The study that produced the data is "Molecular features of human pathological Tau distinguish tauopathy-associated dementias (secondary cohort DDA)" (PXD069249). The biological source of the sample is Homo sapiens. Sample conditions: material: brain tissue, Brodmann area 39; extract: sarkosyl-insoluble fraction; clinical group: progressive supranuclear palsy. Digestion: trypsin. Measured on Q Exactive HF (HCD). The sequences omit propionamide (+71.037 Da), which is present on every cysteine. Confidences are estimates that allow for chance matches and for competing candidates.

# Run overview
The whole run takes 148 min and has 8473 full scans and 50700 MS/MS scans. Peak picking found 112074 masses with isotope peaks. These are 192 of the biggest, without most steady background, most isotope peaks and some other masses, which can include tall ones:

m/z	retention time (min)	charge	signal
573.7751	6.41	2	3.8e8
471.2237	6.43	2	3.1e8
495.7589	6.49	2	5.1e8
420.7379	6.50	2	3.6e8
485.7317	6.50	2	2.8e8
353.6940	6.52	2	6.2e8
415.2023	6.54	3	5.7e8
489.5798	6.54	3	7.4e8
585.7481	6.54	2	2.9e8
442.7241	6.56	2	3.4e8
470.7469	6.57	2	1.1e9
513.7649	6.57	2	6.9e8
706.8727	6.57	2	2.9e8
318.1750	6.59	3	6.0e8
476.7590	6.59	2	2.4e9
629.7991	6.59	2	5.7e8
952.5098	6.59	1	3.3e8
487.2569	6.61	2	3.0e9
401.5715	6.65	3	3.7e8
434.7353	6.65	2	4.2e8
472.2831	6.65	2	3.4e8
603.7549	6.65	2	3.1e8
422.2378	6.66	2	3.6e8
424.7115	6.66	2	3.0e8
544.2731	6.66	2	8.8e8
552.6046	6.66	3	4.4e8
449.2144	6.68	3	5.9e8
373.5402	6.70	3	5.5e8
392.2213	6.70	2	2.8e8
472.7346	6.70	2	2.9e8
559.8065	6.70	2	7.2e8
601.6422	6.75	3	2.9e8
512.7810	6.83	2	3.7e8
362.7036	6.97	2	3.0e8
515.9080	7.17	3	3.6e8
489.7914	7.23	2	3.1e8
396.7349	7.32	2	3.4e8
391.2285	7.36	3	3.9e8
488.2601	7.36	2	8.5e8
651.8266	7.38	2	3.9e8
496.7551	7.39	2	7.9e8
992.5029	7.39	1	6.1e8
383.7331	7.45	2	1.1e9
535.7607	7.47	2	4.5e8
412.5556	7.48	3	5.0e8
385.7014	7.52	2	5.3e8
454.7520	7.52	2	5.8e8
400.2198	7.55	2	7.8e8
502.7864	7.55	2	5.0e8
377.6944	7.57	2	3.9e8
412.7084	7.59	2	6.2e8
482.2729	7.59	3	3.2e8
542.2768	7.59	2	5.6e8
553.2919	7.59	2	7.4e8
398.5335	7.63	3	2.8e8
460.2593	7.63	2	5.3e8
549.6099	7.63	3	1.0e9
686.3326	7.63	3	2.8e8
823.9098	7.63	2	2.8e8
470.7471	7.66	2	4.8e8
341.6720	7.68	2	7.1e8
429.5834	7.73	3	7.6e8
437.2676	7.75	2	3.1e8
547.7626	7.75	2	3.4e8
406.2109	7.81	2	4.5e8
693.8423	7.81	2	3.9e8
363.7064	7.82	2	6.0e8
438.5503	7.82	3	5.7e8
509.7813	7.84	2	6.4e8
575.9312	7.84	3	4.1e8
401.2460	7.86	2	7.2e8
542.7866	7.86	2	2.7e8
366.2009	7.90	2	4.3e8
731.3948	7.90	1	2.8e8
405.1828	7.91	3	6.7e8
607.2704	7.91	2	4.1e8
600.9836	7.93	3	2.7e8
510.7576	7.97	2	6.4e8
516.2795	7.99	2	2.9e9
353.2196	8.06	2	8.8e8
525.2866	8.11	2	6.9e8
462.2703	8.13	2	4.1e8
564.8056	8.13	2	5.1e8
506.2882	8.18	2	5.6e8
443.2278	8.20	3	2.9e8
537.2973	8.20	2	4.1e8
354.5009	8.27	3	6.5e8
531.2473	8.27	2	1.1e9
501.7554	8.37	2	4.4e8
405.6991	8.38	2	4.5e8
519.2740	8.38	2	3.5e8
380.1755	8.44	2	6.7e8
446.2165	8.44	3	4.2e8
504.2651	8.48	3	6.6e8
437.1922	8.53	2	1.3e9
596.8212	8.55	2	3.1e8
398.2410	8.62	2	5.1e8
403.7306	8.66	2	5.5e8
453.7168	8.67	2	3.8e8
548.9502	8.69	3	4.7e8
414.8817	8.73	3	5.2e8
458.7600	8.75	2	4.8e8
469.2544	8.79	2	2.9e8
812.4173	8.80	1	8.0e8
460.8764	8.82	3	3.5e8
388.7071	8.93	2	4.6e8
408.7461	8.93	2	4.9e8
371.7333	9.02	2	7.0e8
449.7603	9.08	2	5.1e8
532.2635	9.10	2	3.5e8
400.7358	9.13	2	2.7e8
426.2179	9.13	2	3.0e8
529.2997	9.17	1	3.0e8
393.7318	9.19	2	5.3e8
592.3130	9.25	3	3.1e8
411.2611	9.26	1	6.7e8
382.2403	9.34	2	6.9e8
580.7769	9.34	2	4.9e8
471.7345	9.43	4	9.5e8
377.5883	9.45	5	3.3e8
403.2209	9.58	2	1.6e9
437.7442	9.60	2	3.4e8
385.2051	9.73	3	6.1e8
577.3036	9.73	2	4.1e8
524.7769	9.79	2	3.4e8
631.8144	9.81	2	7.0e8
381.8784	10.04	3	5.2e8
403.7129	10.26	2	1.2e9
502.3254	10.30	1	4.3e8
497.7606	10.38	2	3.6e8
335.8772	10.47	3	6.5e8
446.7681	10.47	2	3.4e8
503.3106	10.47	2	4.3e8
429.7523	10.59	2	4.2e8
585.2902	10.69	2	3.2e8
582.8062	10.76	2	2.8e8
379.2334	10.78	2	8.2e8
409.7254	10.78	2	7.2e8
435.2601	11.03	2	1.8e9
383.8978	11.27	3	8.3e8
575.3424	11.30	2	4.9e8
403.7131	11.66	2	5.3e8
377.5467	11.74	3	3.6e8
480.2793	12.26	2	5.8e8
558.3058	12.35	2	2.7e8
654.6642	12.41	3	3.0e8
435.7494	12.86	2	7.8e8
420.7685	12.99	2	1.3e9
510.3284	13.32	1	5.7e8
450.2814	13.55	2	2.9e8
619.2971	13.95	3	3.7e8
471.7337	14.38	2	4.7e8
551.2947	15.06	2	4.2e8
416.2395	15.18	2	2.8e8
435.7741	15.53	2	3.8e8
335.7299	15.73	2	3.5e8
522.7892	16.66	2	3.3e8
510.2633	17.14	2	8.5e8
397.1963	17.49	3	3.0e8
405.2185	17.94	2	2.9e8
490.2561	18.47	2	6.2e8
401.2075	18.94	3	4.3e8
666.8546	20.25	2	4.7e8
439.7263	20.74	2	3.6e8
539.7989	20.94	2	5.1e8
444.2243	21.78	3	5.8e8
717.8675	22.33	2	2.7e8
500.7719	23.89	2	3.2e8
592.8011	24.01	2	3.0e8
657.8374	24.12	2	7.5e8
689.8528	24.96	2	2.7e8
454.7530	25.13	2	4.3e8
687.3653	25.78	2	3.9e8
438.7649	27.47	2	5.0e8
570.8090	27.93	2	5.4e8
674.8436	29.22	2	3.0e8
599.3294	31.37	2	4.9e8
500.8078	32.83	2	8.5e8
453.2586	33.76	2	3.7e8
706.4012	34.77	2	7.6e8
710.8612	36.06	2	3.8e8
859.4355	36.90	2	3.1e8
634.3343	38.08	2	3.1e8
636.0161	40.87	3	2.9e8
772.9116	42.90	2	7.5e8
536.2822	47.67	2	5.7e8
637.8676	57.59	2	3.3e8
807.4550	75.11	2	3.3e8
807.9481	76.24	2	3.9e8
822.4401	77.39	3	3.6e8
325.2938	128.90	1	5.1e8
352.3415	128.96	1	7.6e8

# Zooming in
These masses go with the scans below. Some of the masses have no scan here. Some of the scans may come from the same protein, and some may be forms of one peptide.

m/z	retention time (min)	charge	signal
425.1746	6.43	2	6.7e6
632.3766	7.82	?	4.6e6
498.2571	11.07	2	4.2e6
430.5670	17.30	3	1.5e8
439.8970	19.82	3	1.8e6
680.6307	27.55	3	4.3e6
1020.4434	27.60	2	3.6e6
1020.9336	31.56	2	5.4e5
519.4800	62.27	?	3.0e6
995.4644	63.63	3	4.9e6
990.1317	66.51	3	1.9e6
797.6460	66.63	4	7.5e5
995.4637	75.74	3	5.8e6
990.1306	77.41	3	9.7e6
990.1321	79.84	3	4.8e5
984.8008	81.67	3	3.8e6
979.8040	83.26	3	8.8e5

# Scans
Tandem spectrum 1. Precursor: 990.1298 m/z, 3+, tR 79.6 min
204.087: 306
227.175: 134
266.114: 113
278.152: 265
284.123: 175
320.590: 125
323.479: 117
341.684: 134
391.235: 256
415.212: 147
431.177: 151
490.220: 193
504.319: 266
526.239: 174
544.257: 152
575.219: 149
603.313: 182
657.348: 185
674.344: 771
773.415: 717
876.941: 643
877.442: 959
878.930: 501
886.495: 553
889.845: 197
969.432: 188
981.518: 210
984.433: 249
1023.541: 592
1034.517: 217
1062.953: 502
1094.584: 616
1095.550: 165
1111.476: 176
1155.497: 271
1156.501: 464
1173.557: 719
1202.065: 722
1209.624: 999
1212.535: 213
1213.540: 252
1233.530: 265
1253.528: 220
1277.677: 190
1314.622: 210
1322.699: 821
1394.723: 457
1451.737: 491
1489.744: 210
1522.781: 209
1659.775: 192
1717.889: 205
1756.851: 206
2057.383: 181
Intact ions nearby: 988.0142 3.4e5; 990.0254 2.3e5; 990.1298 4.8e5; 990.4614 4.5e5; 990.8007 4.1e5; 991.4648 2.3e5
Fragment ions:
ion	m/z
y2 +MK	278.152
y3 +I	391.235
y4 +I	504.319
y14	1659.775
y15 +P	1756.851
y15++	878.930
y21++	1173.557
y22++ +G	1202.065
y24++ +PQ	1314.622
b3 +GPE	284.123
b13	1212.535
b3-H2O	266.114
b13 iso1	1213.540
Sequence: GPEGPQGPP[Oxidation]GHQGPP[Oxidation]GPDECEILDIIMK, very low

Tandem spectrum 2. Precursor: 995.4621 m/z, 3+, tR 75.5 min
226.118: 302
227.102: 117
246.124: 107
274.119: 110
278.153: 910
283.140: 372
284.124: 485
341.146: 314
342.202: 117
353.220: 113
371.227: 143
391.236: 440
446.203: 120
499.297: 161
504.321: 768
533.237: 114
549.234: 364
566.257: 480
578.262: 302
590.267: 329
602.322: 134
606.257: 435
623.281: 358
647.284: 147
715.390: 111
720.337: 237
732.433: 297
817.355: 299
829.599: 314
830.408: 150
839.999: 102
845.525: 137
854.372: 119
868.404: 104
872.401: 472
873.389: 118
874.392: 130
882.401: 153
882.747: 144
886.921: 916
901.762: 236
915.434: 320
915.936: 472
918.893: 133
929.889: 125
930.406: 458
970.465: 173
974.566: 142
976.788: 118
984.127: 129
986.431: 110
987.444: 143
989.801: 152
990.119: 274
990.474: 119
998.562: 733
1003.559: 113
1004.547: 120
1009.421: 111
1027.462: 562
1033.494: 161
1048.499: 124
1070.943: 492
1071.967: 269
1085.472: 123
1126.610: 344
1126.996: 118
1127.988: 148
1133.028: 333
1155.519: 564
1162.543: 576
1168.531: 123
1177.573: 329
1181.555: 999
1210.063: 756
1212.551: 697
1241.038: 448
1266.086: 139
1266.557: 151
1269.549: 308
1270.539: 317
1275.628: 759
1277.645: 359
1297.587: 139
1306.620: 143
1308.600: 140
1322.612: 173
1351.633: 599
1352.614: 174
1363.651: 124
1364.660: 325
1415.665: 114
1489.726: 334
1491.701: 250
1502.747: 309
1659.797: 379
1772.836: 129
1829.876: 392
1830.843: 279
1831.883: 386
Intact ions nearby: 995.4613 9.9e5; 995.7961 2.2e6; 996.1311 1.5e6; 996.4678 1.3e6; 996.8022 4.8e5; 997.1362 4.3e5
Fragment ions:
ion	m/z
y2 +MK	278.153
y3 +I	391.236
y4 +I	504.321
y6 +LD	732.433
y7 +I	845.525
y8 +E	974.566
y10 +EC	1277.645
y12 +PD	1489.726
y14 +P[Oxidation]G	1659.797
y14++	830.408
y15 +P[Oxidation]	1772.836
y15++	886.921
y16 +G	1829.876
y16++	915.434
y20++	1133.028
y21++ +P	1181.555
y22++ +G	1210.063
y24++ +PQ	1322.612
y26++ +EG	1415.665
b3 +GPE	284.124
b4 +G	341.146
b6 +PQ	566.257
b7 +G	623.281
b8 +P	720.337
b11 +P[Oxidation]GH	1027.462
b12 +Q	1155.519
b12++	578.262
b13 +G	1212.551
b18++	854.372
b19++ +E	918.893
b22++ +CEI	1126.996
b24++ +LD	1241.038
b25++ +I	1297.587
y5-NH3	602.322
y17-H2O++	970.465
b6-NH3	549.234
b7-NH3	606.257
b10-H2O	872.401
p-NH3+++	989.801
internal PQ	226.118
internal PE	227.102
internal GPQ	283.140
internal ILD	342.202
internal PP[Oxidation]GHQG	590.267
y16++ iso1	915.936
Sequence: GPEGPQGPP[Oxidation]GHQGP[Oxidation]P[Oxidation]GPDECEILDIIMK, moderate or PGEGPQGPP[Oxidation]GHQGP[Oxidation]P[Oxidation]GPDECEILDIIMK, very low

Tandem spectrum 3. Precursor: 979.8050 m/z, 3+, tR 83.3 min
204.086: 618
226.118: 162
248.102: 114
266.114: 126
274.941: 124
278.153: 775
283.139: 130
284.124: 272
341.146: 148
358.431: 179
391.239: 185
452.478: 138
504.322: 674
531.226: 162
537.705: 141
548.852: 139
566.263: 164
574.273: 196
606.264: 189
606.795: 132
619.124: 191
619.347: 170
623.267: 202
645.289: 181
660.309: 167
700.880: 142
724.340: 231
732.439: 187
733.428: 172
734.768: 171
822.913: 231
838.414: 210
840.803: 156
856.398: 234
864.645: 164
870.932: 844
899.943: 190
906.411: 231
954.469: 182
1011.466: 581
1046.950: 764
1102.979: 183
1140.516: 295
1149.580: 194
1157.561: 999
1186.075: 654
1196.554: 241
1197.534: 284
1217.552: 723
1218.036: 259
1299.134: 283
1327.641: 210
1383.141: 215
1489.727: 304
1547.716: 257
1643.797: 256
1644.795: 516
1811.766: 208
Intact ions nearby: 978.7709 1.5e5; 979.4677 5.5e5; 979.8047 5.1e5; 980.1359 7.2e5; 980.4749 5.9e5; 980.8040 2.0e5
Fragment ions:
ion	m/z
y2 +MK	278.153
y3 +I	391.239
y4 +I	504.322
y5 +D	619.347
y6 +L	732.439
y12	1489.727
y14 +PG	1643.797
y15++ +P	870.932
y21++	1157.561
y22++ +G	1186.075
b3 +GPE	284.124
b4 +G	341.146
b6 +PQ	566.263
b11	1011.466
b13 +QG	1196.554
b16++ +PPG	724.340
b22++	1102.979
y17-H2O++	954.469
y26-NH3++	1383.141
b3-H2O	266.114
b10-H2O	856.398
internal PQ	226.118
internal GPQ	283.139
internal PPGHQG	574.273
y14 iso1	1644.795
Sequence: GPEGPQGPPGHQGPPGPDECEILDIIMK as its M+1 isotope, high

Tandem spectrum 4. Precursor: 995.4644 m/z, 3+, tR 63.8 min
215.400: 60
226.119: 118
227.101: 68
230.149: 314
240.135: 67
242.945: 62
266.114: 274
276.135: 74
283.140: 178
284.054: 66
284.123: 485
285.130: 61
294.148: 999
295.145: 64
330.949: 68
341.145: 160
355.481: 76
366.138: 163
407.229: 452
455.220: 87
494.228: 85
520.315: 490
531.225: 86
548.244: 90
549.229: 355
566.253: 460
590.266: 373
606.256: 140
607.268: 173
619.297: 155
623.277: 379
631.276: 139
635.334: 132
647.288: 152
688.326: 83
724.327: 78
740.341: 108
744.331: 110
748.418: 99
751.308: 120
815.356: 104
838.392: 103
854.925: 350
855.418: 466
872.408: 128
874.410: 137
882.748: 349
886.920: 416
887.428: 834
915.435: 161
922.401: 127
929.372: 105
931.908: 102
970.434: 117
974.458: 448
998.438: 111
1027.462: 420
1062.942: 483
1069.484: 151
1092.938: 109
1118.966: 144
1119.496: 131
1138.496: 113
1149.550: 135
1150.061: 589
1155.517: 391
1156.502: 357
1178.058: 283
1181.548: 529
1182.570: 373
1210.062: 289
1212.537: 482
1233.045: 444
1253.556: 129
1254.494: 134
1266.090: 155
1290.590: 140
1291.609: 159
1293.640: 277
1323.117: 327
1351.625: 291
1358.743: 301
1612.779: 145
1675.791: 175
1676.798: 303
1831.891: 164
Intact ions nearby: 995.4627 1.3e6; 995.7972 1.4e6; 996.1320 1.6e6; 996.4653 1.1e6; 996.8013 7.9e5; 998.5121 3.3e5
Fragment ions:
ion	m/z
y2 +M[Oxidation]K	294.148
y3 +I	407.229
y4 +I	520.315
y5 +D	635.334
y6 +L	748.418
y10	1293.640
y14	1675.791
y14++	838.392
y15++ +P	886.920
y16++ +G	915.435
y21++	1181.548
y22++ +G	1210.062
b3 +GPE	284.123
b4 +G	341.145
b6 +PQ	566.253
b7 +G	623.277
b11	1027.462
b12 +Q	1155.517
b13 +G	1212.537
b16++ +PP[Oxidation]G	740.341
b22++	1118.966
b24++ +LD	1233.045
y2-CH4SO	230.149
y2-H2O	276.135
y15-CH4SO++	854.925
y21-CH4SO++	1149.550
y22-CH4SO++	1178.058
b3-H2O	266.114
b6-H2O	548.244
b6-NH3	549.229
b7-NH3	606.256
b9-H2O	815.356
b12-NH3	1138.496
internal PQ	226.119
internal PE	227.101
internal GPQ	283.140
internal PP[Oxidation]GHQG	590.266
y15++ iso1	887.428
y14 iso1	1676.798
Sequence: GPEGPQGPP[Oxidation]GHQGPP[Oxidation]GPDECEILDIIM[Oxidation]K, moderate

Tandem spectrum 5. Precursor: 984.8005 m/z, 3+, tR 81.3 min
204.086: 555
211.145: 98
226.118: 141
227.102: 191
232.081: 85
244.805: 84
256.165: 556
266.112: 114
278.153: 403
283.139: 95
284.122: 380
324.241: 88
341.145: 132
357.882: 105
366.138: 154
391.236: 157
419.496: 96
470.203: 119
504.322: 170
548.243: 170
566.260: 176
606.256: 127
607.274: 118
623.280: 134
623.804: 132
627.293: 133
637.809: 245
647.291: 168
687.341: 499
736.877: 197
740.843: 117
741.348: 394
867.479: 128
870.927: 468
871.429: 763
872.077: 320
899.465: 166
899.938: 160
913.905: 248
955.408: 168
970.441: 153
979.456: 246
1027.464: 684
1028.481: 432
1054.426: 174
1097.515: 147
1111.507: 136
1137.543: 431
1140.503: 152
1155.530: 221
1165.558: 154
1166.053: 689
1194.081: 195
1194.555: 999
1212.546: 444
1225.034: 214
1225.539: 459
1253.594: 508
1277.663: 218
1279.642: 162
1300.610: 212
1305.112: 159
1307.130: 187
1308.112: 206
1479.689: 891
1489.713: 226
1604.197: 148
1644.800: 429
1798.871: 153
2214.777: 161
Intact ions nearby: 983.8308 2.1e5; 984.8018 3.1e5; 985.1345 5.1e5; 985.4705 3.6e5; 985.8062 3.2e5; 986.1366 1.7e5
Fragment ions:
ion	m/z
y2 +MK	278.153
y3 +I	391.236
y4 +I	504.322
y10	1277.663
y12 +PD	1489.713
y15++ +PPG	870.927
y21++	1165.558
y22++ +G	1194.081
b3 +GPE	284.122
b4 +G	341.145
b6 +PQ	566.260
b7 +G	623.280
b11	1027.464
b12 +Q	1155.530
b13 +G	1212.546
b21++	1054.426
b24++ +ILD	1225.034
b3-H2O	266.112
b6-H2O	548.243
b7-NH3	606.256
internal GPQ	283.139
y15++ iso1	871.429
b24++ iso1	1225.539
Sequence: GPEGPQGPP[Oxidation]GHQGPPGPDECEILDIIMK, very low

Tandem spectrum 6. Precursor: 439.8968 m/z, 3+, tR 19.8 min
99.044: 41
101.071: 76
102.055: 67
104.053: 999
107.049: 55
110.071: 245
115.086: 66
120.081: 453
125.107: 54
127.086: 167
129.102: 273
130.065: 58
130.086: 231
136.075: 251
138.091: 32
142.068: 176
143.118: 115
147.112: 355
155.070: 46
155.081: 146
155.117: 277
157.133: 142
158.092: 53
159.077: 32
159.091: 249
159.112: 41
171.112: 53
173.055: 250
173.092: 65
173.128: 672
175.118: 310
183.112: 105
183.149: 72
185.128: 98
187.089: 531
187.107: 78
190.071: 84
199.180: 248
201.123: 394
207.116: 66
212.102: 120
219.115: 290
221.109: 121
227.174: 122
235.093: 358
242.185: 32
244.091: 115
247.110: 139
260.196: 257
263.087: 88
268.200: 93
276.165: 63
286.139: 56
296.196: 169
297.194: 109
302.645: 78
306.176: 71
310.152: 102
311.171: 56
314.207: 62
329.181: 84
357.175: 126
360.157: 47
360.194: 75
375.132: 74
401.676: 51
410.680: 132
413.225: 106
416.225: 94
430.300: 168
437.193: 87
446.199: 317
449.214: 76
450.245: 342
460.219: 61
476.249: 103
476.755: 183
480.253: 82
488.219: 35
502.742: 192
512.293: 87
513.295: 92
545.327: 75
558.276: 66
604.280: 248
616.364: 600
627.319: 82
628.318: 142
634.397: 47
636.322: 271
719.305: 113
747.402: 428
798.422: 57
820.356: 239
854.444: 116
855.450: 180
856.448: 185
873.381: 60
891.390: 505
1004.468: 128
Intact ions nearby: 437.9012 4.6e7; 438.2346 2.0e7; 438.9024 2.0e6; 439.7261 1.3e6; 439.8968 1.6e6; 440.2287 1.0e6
Fragment ions:
ion	m/z
y1 +R	175.118
y4 +HT[Formyl]Y	604.280
y4++	302.645
y5 +D	719.305
y5++	360.157
y6 +T	820.356
y6++	410.680
y7 +A	891.390
y7++	446.199
y8 +I	1004.468
y8++	502.742
b2 +LS	201.123
b3 +I	314.207
y1-NH3	158.092
y3-H2O	449.214
y6-H2O++	401.676
y7-H2O	873.381
y7-H2O++	437.193
b2-H2O	183.112
b3-H2O	296.196
a2	173.128
Imm-H	110.071
Imm-Y	136.075
Sequence: LSIIATDHT[Formyl]YR, high

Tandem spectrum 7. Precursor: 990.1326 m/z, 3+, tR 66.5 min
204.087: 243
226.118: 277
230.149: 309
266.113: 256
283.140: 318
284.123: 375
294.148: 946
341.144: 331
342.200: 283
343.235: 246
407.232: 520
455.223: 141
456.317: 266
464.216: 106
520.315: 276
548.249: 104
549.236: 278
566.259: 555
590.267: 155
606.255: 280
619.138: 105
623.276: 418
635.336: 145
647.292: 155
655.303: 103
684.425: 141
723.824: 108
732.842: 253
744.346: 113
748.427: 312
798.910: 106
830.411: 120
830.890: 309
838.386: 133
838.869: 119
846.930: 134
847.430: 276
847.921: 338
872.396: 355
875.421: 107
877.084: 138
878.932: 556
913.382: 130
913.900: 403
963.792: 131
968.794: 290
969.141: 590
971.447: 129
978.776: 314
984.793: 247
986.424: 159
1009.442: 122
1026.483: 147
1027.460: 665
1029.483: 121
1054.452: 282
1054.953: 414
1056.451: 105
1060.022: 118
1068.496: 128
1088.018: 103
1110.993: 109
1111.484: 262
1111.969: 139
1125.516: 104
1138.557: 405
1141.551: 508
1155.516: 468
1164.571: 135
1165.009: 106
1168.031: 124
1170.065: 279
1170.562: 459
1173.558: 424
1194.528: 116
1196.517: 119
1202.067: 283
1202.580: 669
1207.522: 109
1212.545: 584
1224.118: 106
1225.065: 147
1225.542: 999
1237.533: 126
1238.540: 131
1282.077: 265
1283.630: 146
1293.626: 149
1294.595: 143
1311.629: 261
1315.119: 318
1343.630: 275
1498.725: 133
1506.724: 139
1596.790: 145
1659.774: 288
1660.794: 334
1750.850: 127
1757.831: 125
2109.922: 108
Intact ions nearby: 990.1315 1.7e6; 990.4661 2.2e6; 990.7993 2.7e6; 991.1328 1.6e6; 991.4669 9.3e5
Fragment ions:
ion	m/z
y2 +M[Oxidation]K	294.148
y3 +I	407.232
y4 +I	520.315
y5 +D	635.336
y6 +L	748.427
y10	1293.626
y14	1659.774
y14++	830.411
y15++ +P	878.932
y19++	1068.496
y21++ +PP[Oxidation]	1173.558
y22++ +G	1202.067
b3 +GPE	284.123
b4 +G	341.144
b6 +PQ	566.259
b7 +G	623.276
b11	1027.460
b12 +Q	1155.516
b13 +G	1212.545
b14++ +P	655.303
b18++	838.386
b21++ +ECE	1054.452
b22++ +I	1110.993
y2-CH4SO	230.149
y3-CH4SO	343.235
y4-CH4SO	456.317
y6-CH4SO	684.425
y12-H2O++	744.346
y15-CH4SO++	846.930
y21-CH4SO++	1141.551
y21-H2O++	1164.571
y22-CH4SO++	1170.065
b3-H2O	266.113
b6-H2O	548.249
b6-NH3	549.236
b7-NH3	606.255
b10-H2O	872.396
b11-H2O	1009.442
b13-H2O	1194.528
b16-NH3++	723.824
p-CH4SO+++	968.794
internal GPQ	283.140
internal ILD	342.200
internal PPGPD	464.216
internal PP[Oxidation]GHQG	590.267
b21++ iso1	1054.953
y22-CH4SO++ iso1	1170.562
Sequence: GPEGPQGPP[Oxidation]GHQGPPGPDECEILDIIM[Oxidation]K, moderate

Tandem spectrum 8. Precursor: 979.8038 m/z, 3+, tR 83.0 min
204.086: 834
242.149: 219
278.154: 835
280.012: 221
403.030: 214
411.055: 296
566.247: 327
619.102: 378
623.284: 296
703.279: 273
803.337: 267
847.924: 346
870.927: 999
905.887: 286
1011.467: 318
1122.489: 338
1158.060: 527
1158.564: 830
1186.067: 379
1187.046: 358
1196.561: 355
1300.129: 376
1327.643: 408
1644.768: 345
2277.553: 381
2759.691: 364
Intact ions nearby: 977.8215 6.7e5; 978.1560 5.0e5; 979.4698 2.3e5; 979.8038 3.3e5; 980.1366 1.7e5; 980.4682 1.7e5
Fragment ions:
ion	m/z
y2 +MK	278.154
y15++	870.927
y22++	1186.067
b6	566.247
b7 +G	623.284
b11	1011.467
b13 +QG	1196.561
b12-NH3	1122.489
Sequence: GPEGPQGPPGHQGPPGPDECEILDIIMK as its M+1 isotope, low

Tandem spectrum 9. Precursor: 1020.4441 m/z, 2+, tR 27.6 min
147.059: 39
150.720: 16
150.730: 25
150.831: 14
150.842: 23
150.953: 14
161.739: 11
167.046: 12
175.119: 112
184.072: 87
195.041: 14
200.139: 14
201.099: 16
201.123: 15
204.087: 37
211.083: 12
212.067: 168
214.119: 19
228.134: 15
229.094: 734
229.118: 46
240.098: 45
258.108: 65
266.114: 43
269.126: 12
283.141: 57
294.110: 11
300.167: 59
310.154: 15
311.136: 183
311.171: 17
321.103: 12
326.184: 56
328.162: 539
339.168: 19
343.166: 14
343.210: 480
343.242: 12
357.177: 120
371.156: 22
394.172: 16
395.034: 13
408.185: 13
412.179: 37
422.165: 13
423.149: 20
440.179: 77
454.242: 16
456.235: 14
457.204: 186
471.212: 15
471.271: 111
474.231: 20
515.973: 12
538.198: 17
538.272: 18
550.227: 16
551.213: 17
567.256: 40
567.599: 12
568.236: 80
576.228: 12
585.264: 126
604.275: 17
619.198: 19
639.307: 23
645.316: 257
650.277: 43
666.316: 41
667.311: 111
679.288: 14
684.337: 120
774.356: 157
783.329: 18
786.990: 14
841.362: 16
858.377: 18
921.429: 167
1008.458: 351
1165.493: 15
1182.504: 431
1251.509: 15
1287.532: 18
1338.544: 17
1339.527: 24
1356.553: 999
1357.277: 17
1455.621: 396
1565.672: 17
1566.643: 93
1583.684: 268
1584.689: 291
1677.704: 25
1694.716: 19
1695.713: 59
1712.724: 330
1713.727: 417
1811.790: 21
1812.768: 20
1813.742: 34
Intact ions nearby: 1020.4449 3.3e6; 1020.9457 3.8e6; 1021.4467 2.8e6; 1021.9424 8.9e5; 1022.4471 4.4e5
Fragment ions:
ion	m/z
y1 +R	175.119
y3 +PA	343.210
y4 +Q	471.271
y5 +C	645.316
y6 +E	774.356
y7 +F	921.429
y8 +S	1008.458
y9 +C	1182.504
y10 +C	1356.553
y11 +V	1455.621
y12 +Q	1583.684
y13 +E	1712.724
y14 +V	1811.790
b2 +NN	229.094
b3 +V	328.162
b4 +E	457.204
b5 +Q	585.264
b6 +V	684.337
b7 +C	858.377
y3-NH3	326.184
y4-NH3	454.242
y10-H2O	1338.544
y10-NH3	1339.527
y12-H2O	1565.672
y12-NH3	1566.643
y13-H2O	1694.716
b2-H2O	211.083
b2-NH3	212.067
b3-H2O	310.154
b3-NH3	311.136
b4-NH3	440.179
b5-H2O	567.256
b5-NH3	568.236
b6-H2O	666.316
b6-NH3	667.311
a2	201.099
a3	300.167
internal QV-CO	200.139
internal VE-CO	201.123
internal NV	214.119
internal QV	228.134
internal VE	229.118
internal EQ-H2O	240.098
internal EQ	258.108
internal VEQ-H2O	339.168
internal VEQ	357.177
internal CSFE	538.198
internal QVCC	576.228
y12 iso1	1584.689
y13 iso1	1713.727
Sequence: NNVEQVCCSFECQPAR, very high

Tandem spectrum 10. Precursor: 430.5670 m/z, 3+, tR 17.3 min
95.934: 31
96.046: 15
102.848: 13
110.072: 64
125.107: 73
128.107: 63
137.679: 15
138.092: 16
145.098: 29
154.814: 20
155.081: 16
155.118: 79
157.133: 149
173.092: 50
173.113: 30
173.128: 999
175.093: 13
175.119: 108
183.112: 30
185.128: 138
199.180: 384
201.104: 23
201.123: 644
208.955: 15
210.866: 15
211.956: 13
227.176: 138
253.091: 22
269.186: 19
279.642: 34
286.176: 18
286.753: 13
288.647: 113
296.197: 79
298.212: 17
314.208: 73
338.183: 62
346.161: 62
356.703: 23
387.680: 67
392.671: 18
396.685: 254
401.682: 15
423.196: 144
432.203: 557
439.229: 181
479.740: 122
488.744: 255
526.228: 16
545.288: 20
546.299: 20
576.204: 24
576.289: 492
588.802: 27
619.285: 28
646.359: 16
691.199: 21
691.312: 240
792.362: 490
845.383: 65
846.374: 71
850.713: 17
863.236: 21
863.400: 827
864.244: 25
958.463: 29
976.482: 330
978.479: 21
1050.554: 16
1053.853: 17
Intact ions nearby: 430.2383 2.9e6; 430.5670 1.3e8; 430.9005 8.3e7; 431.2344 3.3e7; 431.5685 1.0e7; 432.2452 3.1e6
Compared with scan 6, this peptide measures about 27.99 Da lighter. Recurring here: that scan's b2, b3 and y1. Shifted by that mass, divided by the ion's charge: that scan's y4 to 576.289, y4++ to 288.647, y5 to 691.312, y5++ to 346.161, y6 to 792.362.
Fragment ions:
ion	m/z
y1 +R	175.119
y2 +Y	338.183
y3 +T	439.229
y4 +H	576.289
y4++	288.647
y5 +D	691.312
y5++	346.161
y6 +T	792.362
y6++	396.685
y7 +A	863.400
y7++	432.203
y8 +I	976.482
y8++	488.744
y9++ +I	545.288
y10++ +S	588.802
b2 +LS	201.123
b3 +I	314.208
y4-H2O++	279.642
y6-H2O++	387.680
y7-H2O	845.383
y7-NH3	846.374
y7-H2O++	423.196
y8-H2O++	479.740
b2-H2O	183.112
b3-H2O	296.197
a2	173.128
internal AT-CO	145.098
internal AT-H2O	155.081
internal IA-CO	157.133
internal AT	173.092
internal IA	185.128
internal II-CO	199.180
internal II	227.176
internal DH	253.091
internal IAT	286.176
internal IIA	298.212
Imm-H	110.072
Sequence: LSIIATDHTYR, very high

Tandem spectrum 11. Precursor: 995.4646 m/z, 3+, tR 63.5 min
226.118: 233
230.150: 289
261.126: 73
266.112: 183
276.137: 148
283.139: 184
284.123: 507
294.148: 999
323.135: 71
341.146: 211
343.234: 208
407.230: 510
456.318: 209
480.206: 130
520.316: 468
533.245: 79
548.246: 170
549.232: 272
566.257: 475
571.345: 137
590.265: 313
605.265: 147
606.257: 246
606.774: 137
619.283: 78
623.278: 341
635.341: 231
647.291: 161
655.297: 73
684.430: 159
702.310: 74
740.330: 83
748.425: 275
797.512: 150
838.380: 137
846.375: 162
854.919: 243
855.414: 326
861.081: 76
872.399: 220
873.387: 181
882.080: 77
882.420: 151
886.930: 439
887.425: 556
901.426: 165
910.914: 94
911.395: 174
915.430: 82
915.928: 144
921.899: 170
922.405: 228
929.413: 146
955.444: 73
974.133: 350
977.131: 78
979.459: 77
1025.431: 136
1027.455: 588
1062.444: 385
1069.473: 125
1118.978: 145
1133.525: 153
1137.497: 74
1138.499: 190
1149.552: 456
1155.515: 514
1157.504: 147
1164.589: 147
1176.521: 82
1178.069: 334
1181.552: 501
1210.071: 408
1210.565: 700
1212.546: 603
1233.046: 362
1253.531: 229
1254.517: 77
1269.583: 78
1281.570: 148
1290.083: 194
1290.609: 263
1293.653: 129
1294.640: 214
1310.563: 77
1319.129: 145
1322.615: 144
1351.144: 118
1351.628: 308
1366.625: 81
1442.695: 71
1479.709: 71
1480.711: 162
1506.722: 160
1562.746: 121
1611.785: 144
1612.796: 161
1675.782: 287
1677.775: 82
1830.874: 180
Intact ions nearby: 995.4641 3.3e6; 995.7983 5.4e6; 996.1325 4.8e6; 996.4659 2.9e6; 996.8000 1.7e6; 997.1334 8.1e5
Fragment ions:
ion	m/z
y2 +M[Oxidation]K	294.148
y3 +I	407.230
y4 +I	520.316
y5 +D	635.341
y6 +L	748.425
y9 +CEI	1164.589
y10 +E	1293.653
y13 +GPD	1562.746
y14 +P[Oxidation]	1675.782
y15++ +P	886.930
y16++ +G	915.430
y17++ +Q	979.459
y21++	1181.552
y22++ +G	1210.071
y24++ +PQ	1322.615
y25++ +G	1351.144
b3 +GPE	284.123
b4 +G	341.146
b6 +PQ	566.257
b7 +G	623.278
b11	1027.455
b12 +Q	1155.515
b13 +G	1212.546
b13++	606.774
b14++ +P	655.297
b16++ +P[Oxidation]G	740.330
b18++ +PD	846.375
b21++ +ECE	1062.444
b22++ +I	1118.978
b24++ +LD	1233.046
y2-CH4SO	230.150
y2-H2O	276.137
y3-CH4SO	343.234
y4-CH4SO	456.318
y5-CH4SO	571.345
y6-CH4SO	684.430
y7-CH4SO	797.512
y14-CH4SO	1611.785
y15-CH4SO++	854.919
y21-CH4SO++	1149.552
y22-CH4SO++	1178.069
y25-CH4SO++	1319.129
b3-H2O	266.112
b4-H2O	323.135
b6-H2O	548.246
b6-NH3	549.232
b7-H2O	605.265
b7-NH3	606.257
b8-H2O	702.310
b10-H2O	872.399
b10-NH3	873.387
b12-H2O	1137.497
b12-NH3	1138.499
p-CH4SO+++	974.133
internal PQ	226.118
internal IM[Oxidation]	261.126
internal GPQ	283.139
internal PP[Oxidation]GPD	480.206
internal PP[Oxidation]GHQ	533.245
internal PP[Oxidation]GHQG	590.265
y15-CH4SO++ iso1	855.414
y15++ iso1	887.425
y16++ iso1	915.928
y22++ iso1	1210.565
y14-CH4SO iso1	1612.796
Sequence: GPEGPQGPP[Oxidation]GHQGPP[Oxidation]GPDECEILDIIM[Oxidation]K, moderate

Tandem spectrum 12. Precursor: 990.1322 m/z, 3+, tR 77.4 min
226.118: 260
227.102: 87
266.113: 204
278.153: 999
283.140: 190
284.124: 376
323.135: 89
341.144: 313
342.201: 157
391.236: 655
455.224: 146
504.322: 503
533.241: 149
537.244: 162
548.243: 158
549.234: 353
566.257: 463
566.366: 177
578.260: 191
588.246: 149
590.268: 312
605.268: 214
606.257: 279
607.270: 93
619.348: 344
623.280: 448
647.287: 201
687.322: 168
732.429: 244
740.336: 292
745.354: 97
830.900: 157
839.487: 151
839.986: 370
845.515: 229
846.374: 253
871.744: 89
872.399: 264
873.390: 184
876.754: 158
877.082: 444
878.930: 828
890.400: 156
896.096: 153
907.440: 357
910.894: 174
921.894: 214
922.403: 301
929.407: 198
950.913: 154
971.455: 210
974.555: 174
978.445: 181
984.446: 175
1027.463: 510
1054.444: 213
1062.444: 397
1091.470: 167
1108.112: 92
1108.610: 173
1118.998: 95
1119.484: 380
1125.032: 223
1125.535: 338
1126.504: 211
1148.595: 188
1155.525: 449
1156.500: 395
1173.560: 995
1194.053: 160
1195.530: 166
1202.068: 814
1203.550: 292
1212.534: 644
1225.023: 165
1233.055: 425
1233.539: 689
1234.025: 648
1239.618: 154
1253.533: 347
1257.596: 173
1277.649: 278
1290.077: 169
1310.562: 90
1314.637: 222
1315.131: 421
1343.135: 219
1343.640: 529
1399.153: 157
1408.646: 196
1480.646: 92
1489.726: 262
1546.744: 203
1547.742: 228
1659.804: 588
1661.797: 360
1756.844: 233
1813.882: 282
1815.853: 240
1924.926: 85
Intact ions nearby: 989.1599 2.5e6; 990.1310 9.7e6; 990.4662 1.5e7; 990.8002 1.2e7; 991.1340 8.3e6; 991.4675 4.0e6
Fragment ions:
ion	m/z
y2 +MK	278.153
y3 +I	391.236
y4 +I	504.322
y5 +D	619.348
y6 +L	732.429
y7 +I	845.515
y8 +E	974.555
y9 +C	1148.595
y10 +E	1277.649
y12 +PD	1489.726
y13 +G	1546.744
y14 +P[Oxidation]	1659.804
y15 +P	1756.844
y15++	878.930
y16 +G	1813.882
y16++	907.440
y17++ +Q	971.455
y20++ +P[Oxidation]GH	1125.032
y21++ +P	1173.560
y22++ +G	1202.068
y24++ +PQ	1314.637
y25++ +G	1343.135
b3 +GPE	284.124
b4 +G	341.144
b6 +PQ	566.257
b7 +G	623.280
b10 +PP[Oxidation]G	890.400
b11 +H	1027.463
b12 +Q	1155.525
b12++	578.260
b13 +G	1212.534
b16++ +PP[Oxidation]G	740.336
b18++ +PD	846.374
b19++ +E	910.894
b21++ +CE	1062.444
b22++ +I	1118.998
b24++ +LD	1233.055
y17-NH3	1924.926
y23-NH3++	1257.596
y26-NH3++	1399.153
b3-H2O	266.113
b4-H2O	323.135
b6-H2O	548.243
b6-NH3	549.234
b7-H2O	605.268
b7-NH3	606.257
b10-H2O	872.399
b13-NH3	1195.530
p-NH3+++	984.446
internal PQ	226.118
internal PE	227.102
internal GPQ	283.140
internal ILD	342.201
internal PP[Oxidation]GHQG	590.268
y20++ iso1	1125.535
y24++ iso1	1315.131
y25++ iso1	1343.640
y13 iso1	1547.742
Sequence: GPEGPQGPP[Oxidation]GHQGPP[Oxidation]GPDECEILDIIMK, moderate

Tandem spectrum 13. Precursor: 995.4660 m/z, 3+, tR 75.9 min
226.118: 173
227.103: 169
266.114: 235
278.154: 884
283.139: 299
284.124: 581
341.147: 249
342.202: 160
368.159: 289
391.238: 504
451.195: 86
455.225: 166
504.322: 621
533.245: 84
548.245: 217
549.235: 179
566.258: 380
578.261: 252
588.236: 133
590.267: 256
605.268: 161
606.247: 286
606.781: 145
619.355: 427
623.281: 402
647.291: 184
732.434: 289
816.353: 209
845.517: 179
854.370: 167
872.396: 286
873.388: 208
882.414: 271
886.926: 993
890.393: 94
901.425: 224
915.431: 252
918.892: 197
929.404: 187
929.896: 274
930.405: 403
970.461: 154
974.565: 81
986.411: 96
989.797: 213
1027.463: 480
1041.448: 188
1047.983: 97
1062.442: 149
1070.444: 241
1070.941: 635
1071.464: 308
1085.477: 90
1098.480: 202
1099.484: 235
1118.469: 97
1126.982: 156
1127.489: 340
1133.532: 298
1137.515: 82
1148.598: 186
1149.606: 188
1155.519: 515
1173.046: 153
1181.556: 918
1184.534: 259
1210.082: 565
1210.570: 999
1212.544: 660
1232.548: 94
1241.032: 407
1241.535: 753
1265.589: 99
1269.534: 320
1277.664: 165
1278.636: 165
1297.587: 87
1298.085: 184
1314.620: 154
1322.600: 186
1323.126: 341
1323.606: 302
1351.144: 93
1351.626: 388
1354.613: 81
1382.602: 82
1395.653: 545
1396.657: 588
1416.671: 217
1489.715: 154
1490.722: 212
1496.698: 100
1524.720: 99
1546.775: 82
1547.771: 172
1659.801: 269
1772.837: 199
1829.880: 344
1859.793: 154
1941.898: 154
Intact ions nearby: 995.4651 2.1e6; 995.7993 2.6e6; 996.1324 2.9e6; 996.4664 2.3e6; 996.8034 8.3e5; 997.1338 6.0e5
Fragment ions:
ion	m/z
y2 +MK	278.154
y3 +I	391.238
y4 +I	504.322
y5 +D	619.355
y6 +L	732.434
y7 +I	845.517
y8 +E	974.565
y9 +C	1148.598
y10 +E	1277.664
y12 +PD	1489.715
y13 +G	1546.775
y14 +P[Oxidation]	1659.801
y15 +P[Oxidation]	1772.837
y15++	886.926
y16 +G	1829.880
y16++	915.431
y18++ +HQ	1047.983
y21++ +PP[Oxidation]G	1181.556
y22++ +G	1210.082
y24++ +PQ	1322.600
y25++ +G	1351.144
b3 +GPE	284.124
b4 +G	341.147
b6 +PQ	566.258
b7 +G	623.281
b10 +PP[Oxidation]G	890.393
b11 +H	1027.463
b12 +Q	1155.519
b12++	578.261
b13 +G	1212.544
b13++	606.781
b18++	854.370
b19++ +E	918.892
b21++ +CE	1070.444
b22++ +I	1126.982
b24++ +LD	1241.032
b25++ +I	1297.587
y17-H2O++	970.461
y21-NH3++	1173.046
y23-NH3++	1265.589
b3-H2O	266.114
b6-H2O	548.245
b6-NH3	549.235
b7-H2O	605.268
b7-NH3	606.247
b9-NH3	816.353
b10-H2O	872.396
b10-NH3	873.388
b12-H2O	1137.515
b22-NH3++	1118.469
p-NH3+++	989.797
internal PQ	226.118
internal PE	227.103
internal GPQ	283.139
internal ILD	342.202
internal PP[Oxidation]GHQ	533.245
internal PP[Oxidation]GHQG	590.267
b22++ iso1	1127.489
y9 iso1	1149.606
b24++ iso1	1241.535
b25++ iso1	1298.085
y12 iso1	1490.722
Sequence: GPEGPQGPP[Oxidation]GHQGP[Oxidation]P[Oxidation]GPDECEILDIIMK, low or PGEGPQGPP[Oxidation]GHQGP[Oxidation]P[Oxidation]GPDECEILDIIMK, very low

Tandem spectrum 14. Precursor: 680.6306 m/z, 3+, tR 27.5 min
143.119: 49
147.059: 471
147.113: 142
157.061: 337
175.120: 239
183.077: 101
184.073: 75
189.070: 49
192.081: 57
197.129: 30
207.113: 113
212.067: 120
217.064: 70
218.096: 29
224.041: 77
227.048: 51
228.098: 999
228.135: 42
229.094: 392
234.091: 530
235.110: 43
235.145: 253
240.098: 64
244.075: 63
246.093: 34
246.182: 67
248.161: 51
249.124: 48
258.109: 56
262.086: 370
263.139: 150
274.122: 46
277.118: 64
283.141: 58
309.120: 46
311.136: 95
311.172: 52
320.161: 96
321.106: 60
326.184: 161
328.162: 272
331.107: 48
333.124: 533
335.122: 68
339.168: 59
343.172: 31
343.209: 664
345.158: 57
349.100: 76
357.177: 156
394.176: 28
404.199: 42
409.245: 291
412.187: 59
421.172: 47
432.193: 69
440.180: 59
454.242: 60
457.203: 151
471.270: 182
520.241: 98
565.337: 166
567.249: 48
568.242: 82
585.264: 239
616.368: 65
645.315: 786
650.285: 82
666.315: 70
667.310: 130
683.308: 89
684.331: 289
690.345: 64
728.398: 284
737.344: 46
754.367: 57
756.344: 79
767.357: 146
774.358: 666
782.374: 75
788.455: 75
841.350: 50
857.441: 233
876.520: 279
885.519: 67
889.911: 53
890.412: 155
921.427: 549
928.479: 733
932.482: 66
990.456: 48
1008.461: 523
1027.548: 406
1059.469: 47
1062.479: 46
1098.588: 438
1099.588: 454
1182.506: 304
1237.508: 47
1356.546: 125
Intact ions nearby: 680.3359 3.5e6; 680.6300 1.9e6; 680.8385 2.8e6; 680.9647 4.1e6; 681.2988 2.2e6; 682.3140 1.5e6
The same neutral mass as scan 9, in a different charge state and at about the same time. Recurring here: that scan's y3, y4, y5, y6, y7, y8, y9 and y10.
Fragment ions:
ion	m/z
y1 +R	175.120
y3 +PA	343.209
y4 +Q	471.270
y5 +C	645.315
y6 +E	774.358
y7 +F	921.427
y8 +S	1008.461
y9 +C	1182.506
y10 +C	1356.546
b2 +NN	229.094
b3 +V	328.162
b4 +E	457.203
b5 +Q	585.264
b6 +V	684.331
y3-NH3	326.184
y4-NH3	454.242
y6-H2O	756.344
y8-H2O	990.456
b2-NH3	212.067
b3-NH3	311.136
b4-NH3	440.180
b5-H2O	567.249
b5-NH3	568.242
b6-NH3	667.310
b7-NH3	841.350
internal VEQ-H2O	339.168
internal VEQ	357.177
Sequence: NNVEQVCCSFECQPAR, very high
Probable co-eluting peptide: SCAVAEYGVYVK, 2+, precursor 680.33. Ions: y1 147.113, y2 246.182, b2 262.086, b3 333.124, y3 409.245, b4 432.193, y5 565.337, y6 728.398, y7 857.441, y8 928.479, y9 1027.548, y10 1098.588

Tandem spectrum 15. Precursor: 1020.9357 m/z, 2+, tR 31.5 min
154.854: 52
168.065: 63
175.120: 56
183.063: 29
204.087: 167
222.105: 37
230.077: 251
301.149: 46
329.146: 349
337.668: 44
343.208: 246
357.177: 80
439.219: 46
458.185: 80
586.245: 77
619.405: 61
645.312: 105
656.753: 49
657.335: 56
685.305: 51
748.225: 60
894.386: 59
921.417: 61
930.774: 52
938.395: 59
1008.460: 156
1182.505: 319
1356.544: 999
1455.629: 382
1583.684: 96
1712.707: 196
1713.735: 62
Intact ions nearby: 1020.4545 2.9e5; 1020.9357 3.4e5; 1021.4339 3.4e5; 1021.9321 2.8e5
Relative to scan 9, this peptide measures about 0.98 Da heavier. The peaks in common include scan 9's y5, y7, y8, y9, y10, y11, y12 and y13. Moved by the same mass: that scan's b2 to 230.077, b3 to 329.146, b4 to 458.185, b5 to 586.245, b6 to 685.305.
Fragment ions:
ion	m/z
y1 +R	175.120
y3 +PA	343.208
y5 +CQ	645.312
y7 +FE	921.417
y8 +S	1008.460
y9 +C	1182.505
y10 +C	1356.544
y11 +V	1455.629
y12 +Q	1583.684
y13 +E	1712.707
b2 +N[Deamidated]N	230.077
b3 +V	329.146
b4 +E	458.185
b5 +Q	586.245
b6 +V	685.305
a3	301.149
internal VEQ	357.177
Sequence: N[Deamidated]NVEQVCCSFECQPAR, low or NN[Deamidated]VEQVCCSFECQPAR, very low

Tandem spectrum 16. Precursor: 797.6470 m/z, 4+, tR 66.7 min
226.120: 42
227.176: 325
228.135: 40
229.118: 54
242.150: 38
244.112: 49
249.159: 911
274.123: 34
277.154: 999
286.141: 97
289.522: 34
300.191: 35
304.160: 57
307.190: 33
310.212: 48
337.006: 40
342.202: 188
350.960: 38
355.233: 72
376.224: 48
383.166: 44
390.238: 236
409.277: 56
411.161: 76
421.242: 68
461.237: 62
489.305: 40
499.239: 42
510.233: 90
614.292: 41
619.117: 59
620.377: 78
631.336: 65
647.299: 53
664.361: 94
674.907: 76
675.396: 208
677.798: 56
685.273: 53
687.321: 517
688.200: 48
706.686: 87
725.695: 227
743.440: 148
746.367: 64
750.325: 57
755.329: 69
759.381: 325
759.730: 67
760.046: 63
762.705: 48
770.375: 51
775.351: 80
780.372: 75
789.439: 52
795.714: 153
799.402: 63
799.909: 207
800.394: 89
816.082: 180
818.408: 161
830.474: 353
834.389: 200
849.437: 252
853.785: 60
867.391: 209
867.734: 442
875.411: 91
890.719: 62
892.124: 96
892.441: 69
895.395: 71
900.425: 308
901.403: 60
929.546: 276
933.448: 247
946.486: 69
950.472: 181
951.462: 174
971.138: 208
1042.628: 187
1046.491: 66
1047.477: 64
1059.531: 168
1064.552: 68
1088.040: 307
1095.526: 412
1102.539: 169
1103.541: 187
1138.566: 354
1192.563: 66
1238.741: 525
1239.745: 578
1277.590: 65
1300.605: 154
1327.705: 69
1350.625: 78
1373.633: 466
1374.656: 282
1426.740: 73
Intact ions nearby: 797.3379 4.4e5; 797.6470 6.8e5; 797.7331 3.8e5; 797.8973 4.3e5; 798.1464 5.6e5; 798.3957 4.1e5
Fragment ions:
ion	m/z
y4	461.237
y6 +AV	631.336
y7 +D	746.367
y8 +E	875.411
y11 +GGL	1102.539
y13 +PC	1373.633
y13++	687.321
y20++	1095.526
y22++ +GH	1192.563
y24++ +TD	1300.605
y24+++	867.391
y25+++ +V	900.425
y26+++ +V	933.448
y27+++ +I	971.138
b2 +YL	277.154
b3 +I	390.238
b4 +V	489.305
a2	249.159
internal GGL	228.135
internal DAV	286.141
internal VVT	300.191
internal TDGH	411.161
y11 iso1	1103.541
Sequence: YLIVVTDGHPLEGYKEPCGGLEDAVNEAK, high

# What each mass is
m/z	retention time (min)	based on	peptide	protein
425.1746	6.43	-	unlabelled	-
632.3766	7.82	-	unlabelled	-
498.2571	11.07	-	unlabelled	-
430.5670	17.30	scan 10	LSIIATDHTYR	COL6A1
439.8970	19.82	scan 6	LSIIATDHT[Formyl]YR	COL6A1
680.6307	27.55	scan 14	NNVEQVCCSFECQPAR	COL6A1
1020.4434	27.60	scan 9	NNVEQVCCSFECQPAR	COL6A1
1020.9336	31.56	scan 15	N[Deamidated]NVEQVCCSFECQPAR (site uncertain)	COL6A1
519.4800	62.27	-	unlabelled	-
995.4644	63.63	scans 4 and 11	GPEGPQGPP[Oxidation]GHQGPP[Oxidation]GPDECEILDIIM[Oxidation]K (uncertain)	COL6A1, if the peptide is right
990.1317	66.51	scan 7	GPEGPQGPP[Oxidation]GHQGPPGPDECEILDIIM[Oxidation]K (uncertain)	COL6A1, if the peptide is right
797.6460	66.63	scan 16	YLIVVTDGHPLEGYKEPCGGLEDAVNEAK	COL6A1
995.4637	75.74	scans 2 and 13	GPEGPQGPP[Oxidation]GHQGP[Oxidation]P[Oxidation]GPDECEILDIIMK (uncertain)	COL6A1, if the peptide is right
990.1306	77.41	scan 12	GPEGPQGPP[Oxidation]GHQGPP[Oxidation]GPDECEILDIIMK (uncertain)	COL6A1, if the peptide is right
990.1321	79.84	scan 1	GPEGPQGPP[Oxidation]GHQGPP[Oxidation]GPDECEILDIIMK (only a guess)	COL6A1, if the peptide is right
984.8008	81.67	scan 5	GPEGPQGPP[Oxidation]GHQGPPGPDECEILDIIMK (only a guess)	COL6A1, if the peptide is right
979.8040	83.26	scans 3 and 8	GPEGPQGPPGHQGPPGPDECEILDIIMK as its M+1 isotope	COL6A1

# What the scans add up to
- Scans 3, 6, 9, 10, 14, 15 and 16: 4 peptides of Collagen alpha-1(VI) chain (COL6A1, P12109). These scans cover residues 152-180, 200-210, 241-256 and 575-602 of its 1028 residues. Scans 1, 2, 4, 5, 7, 8, 11, 12 and 13 may belong here too.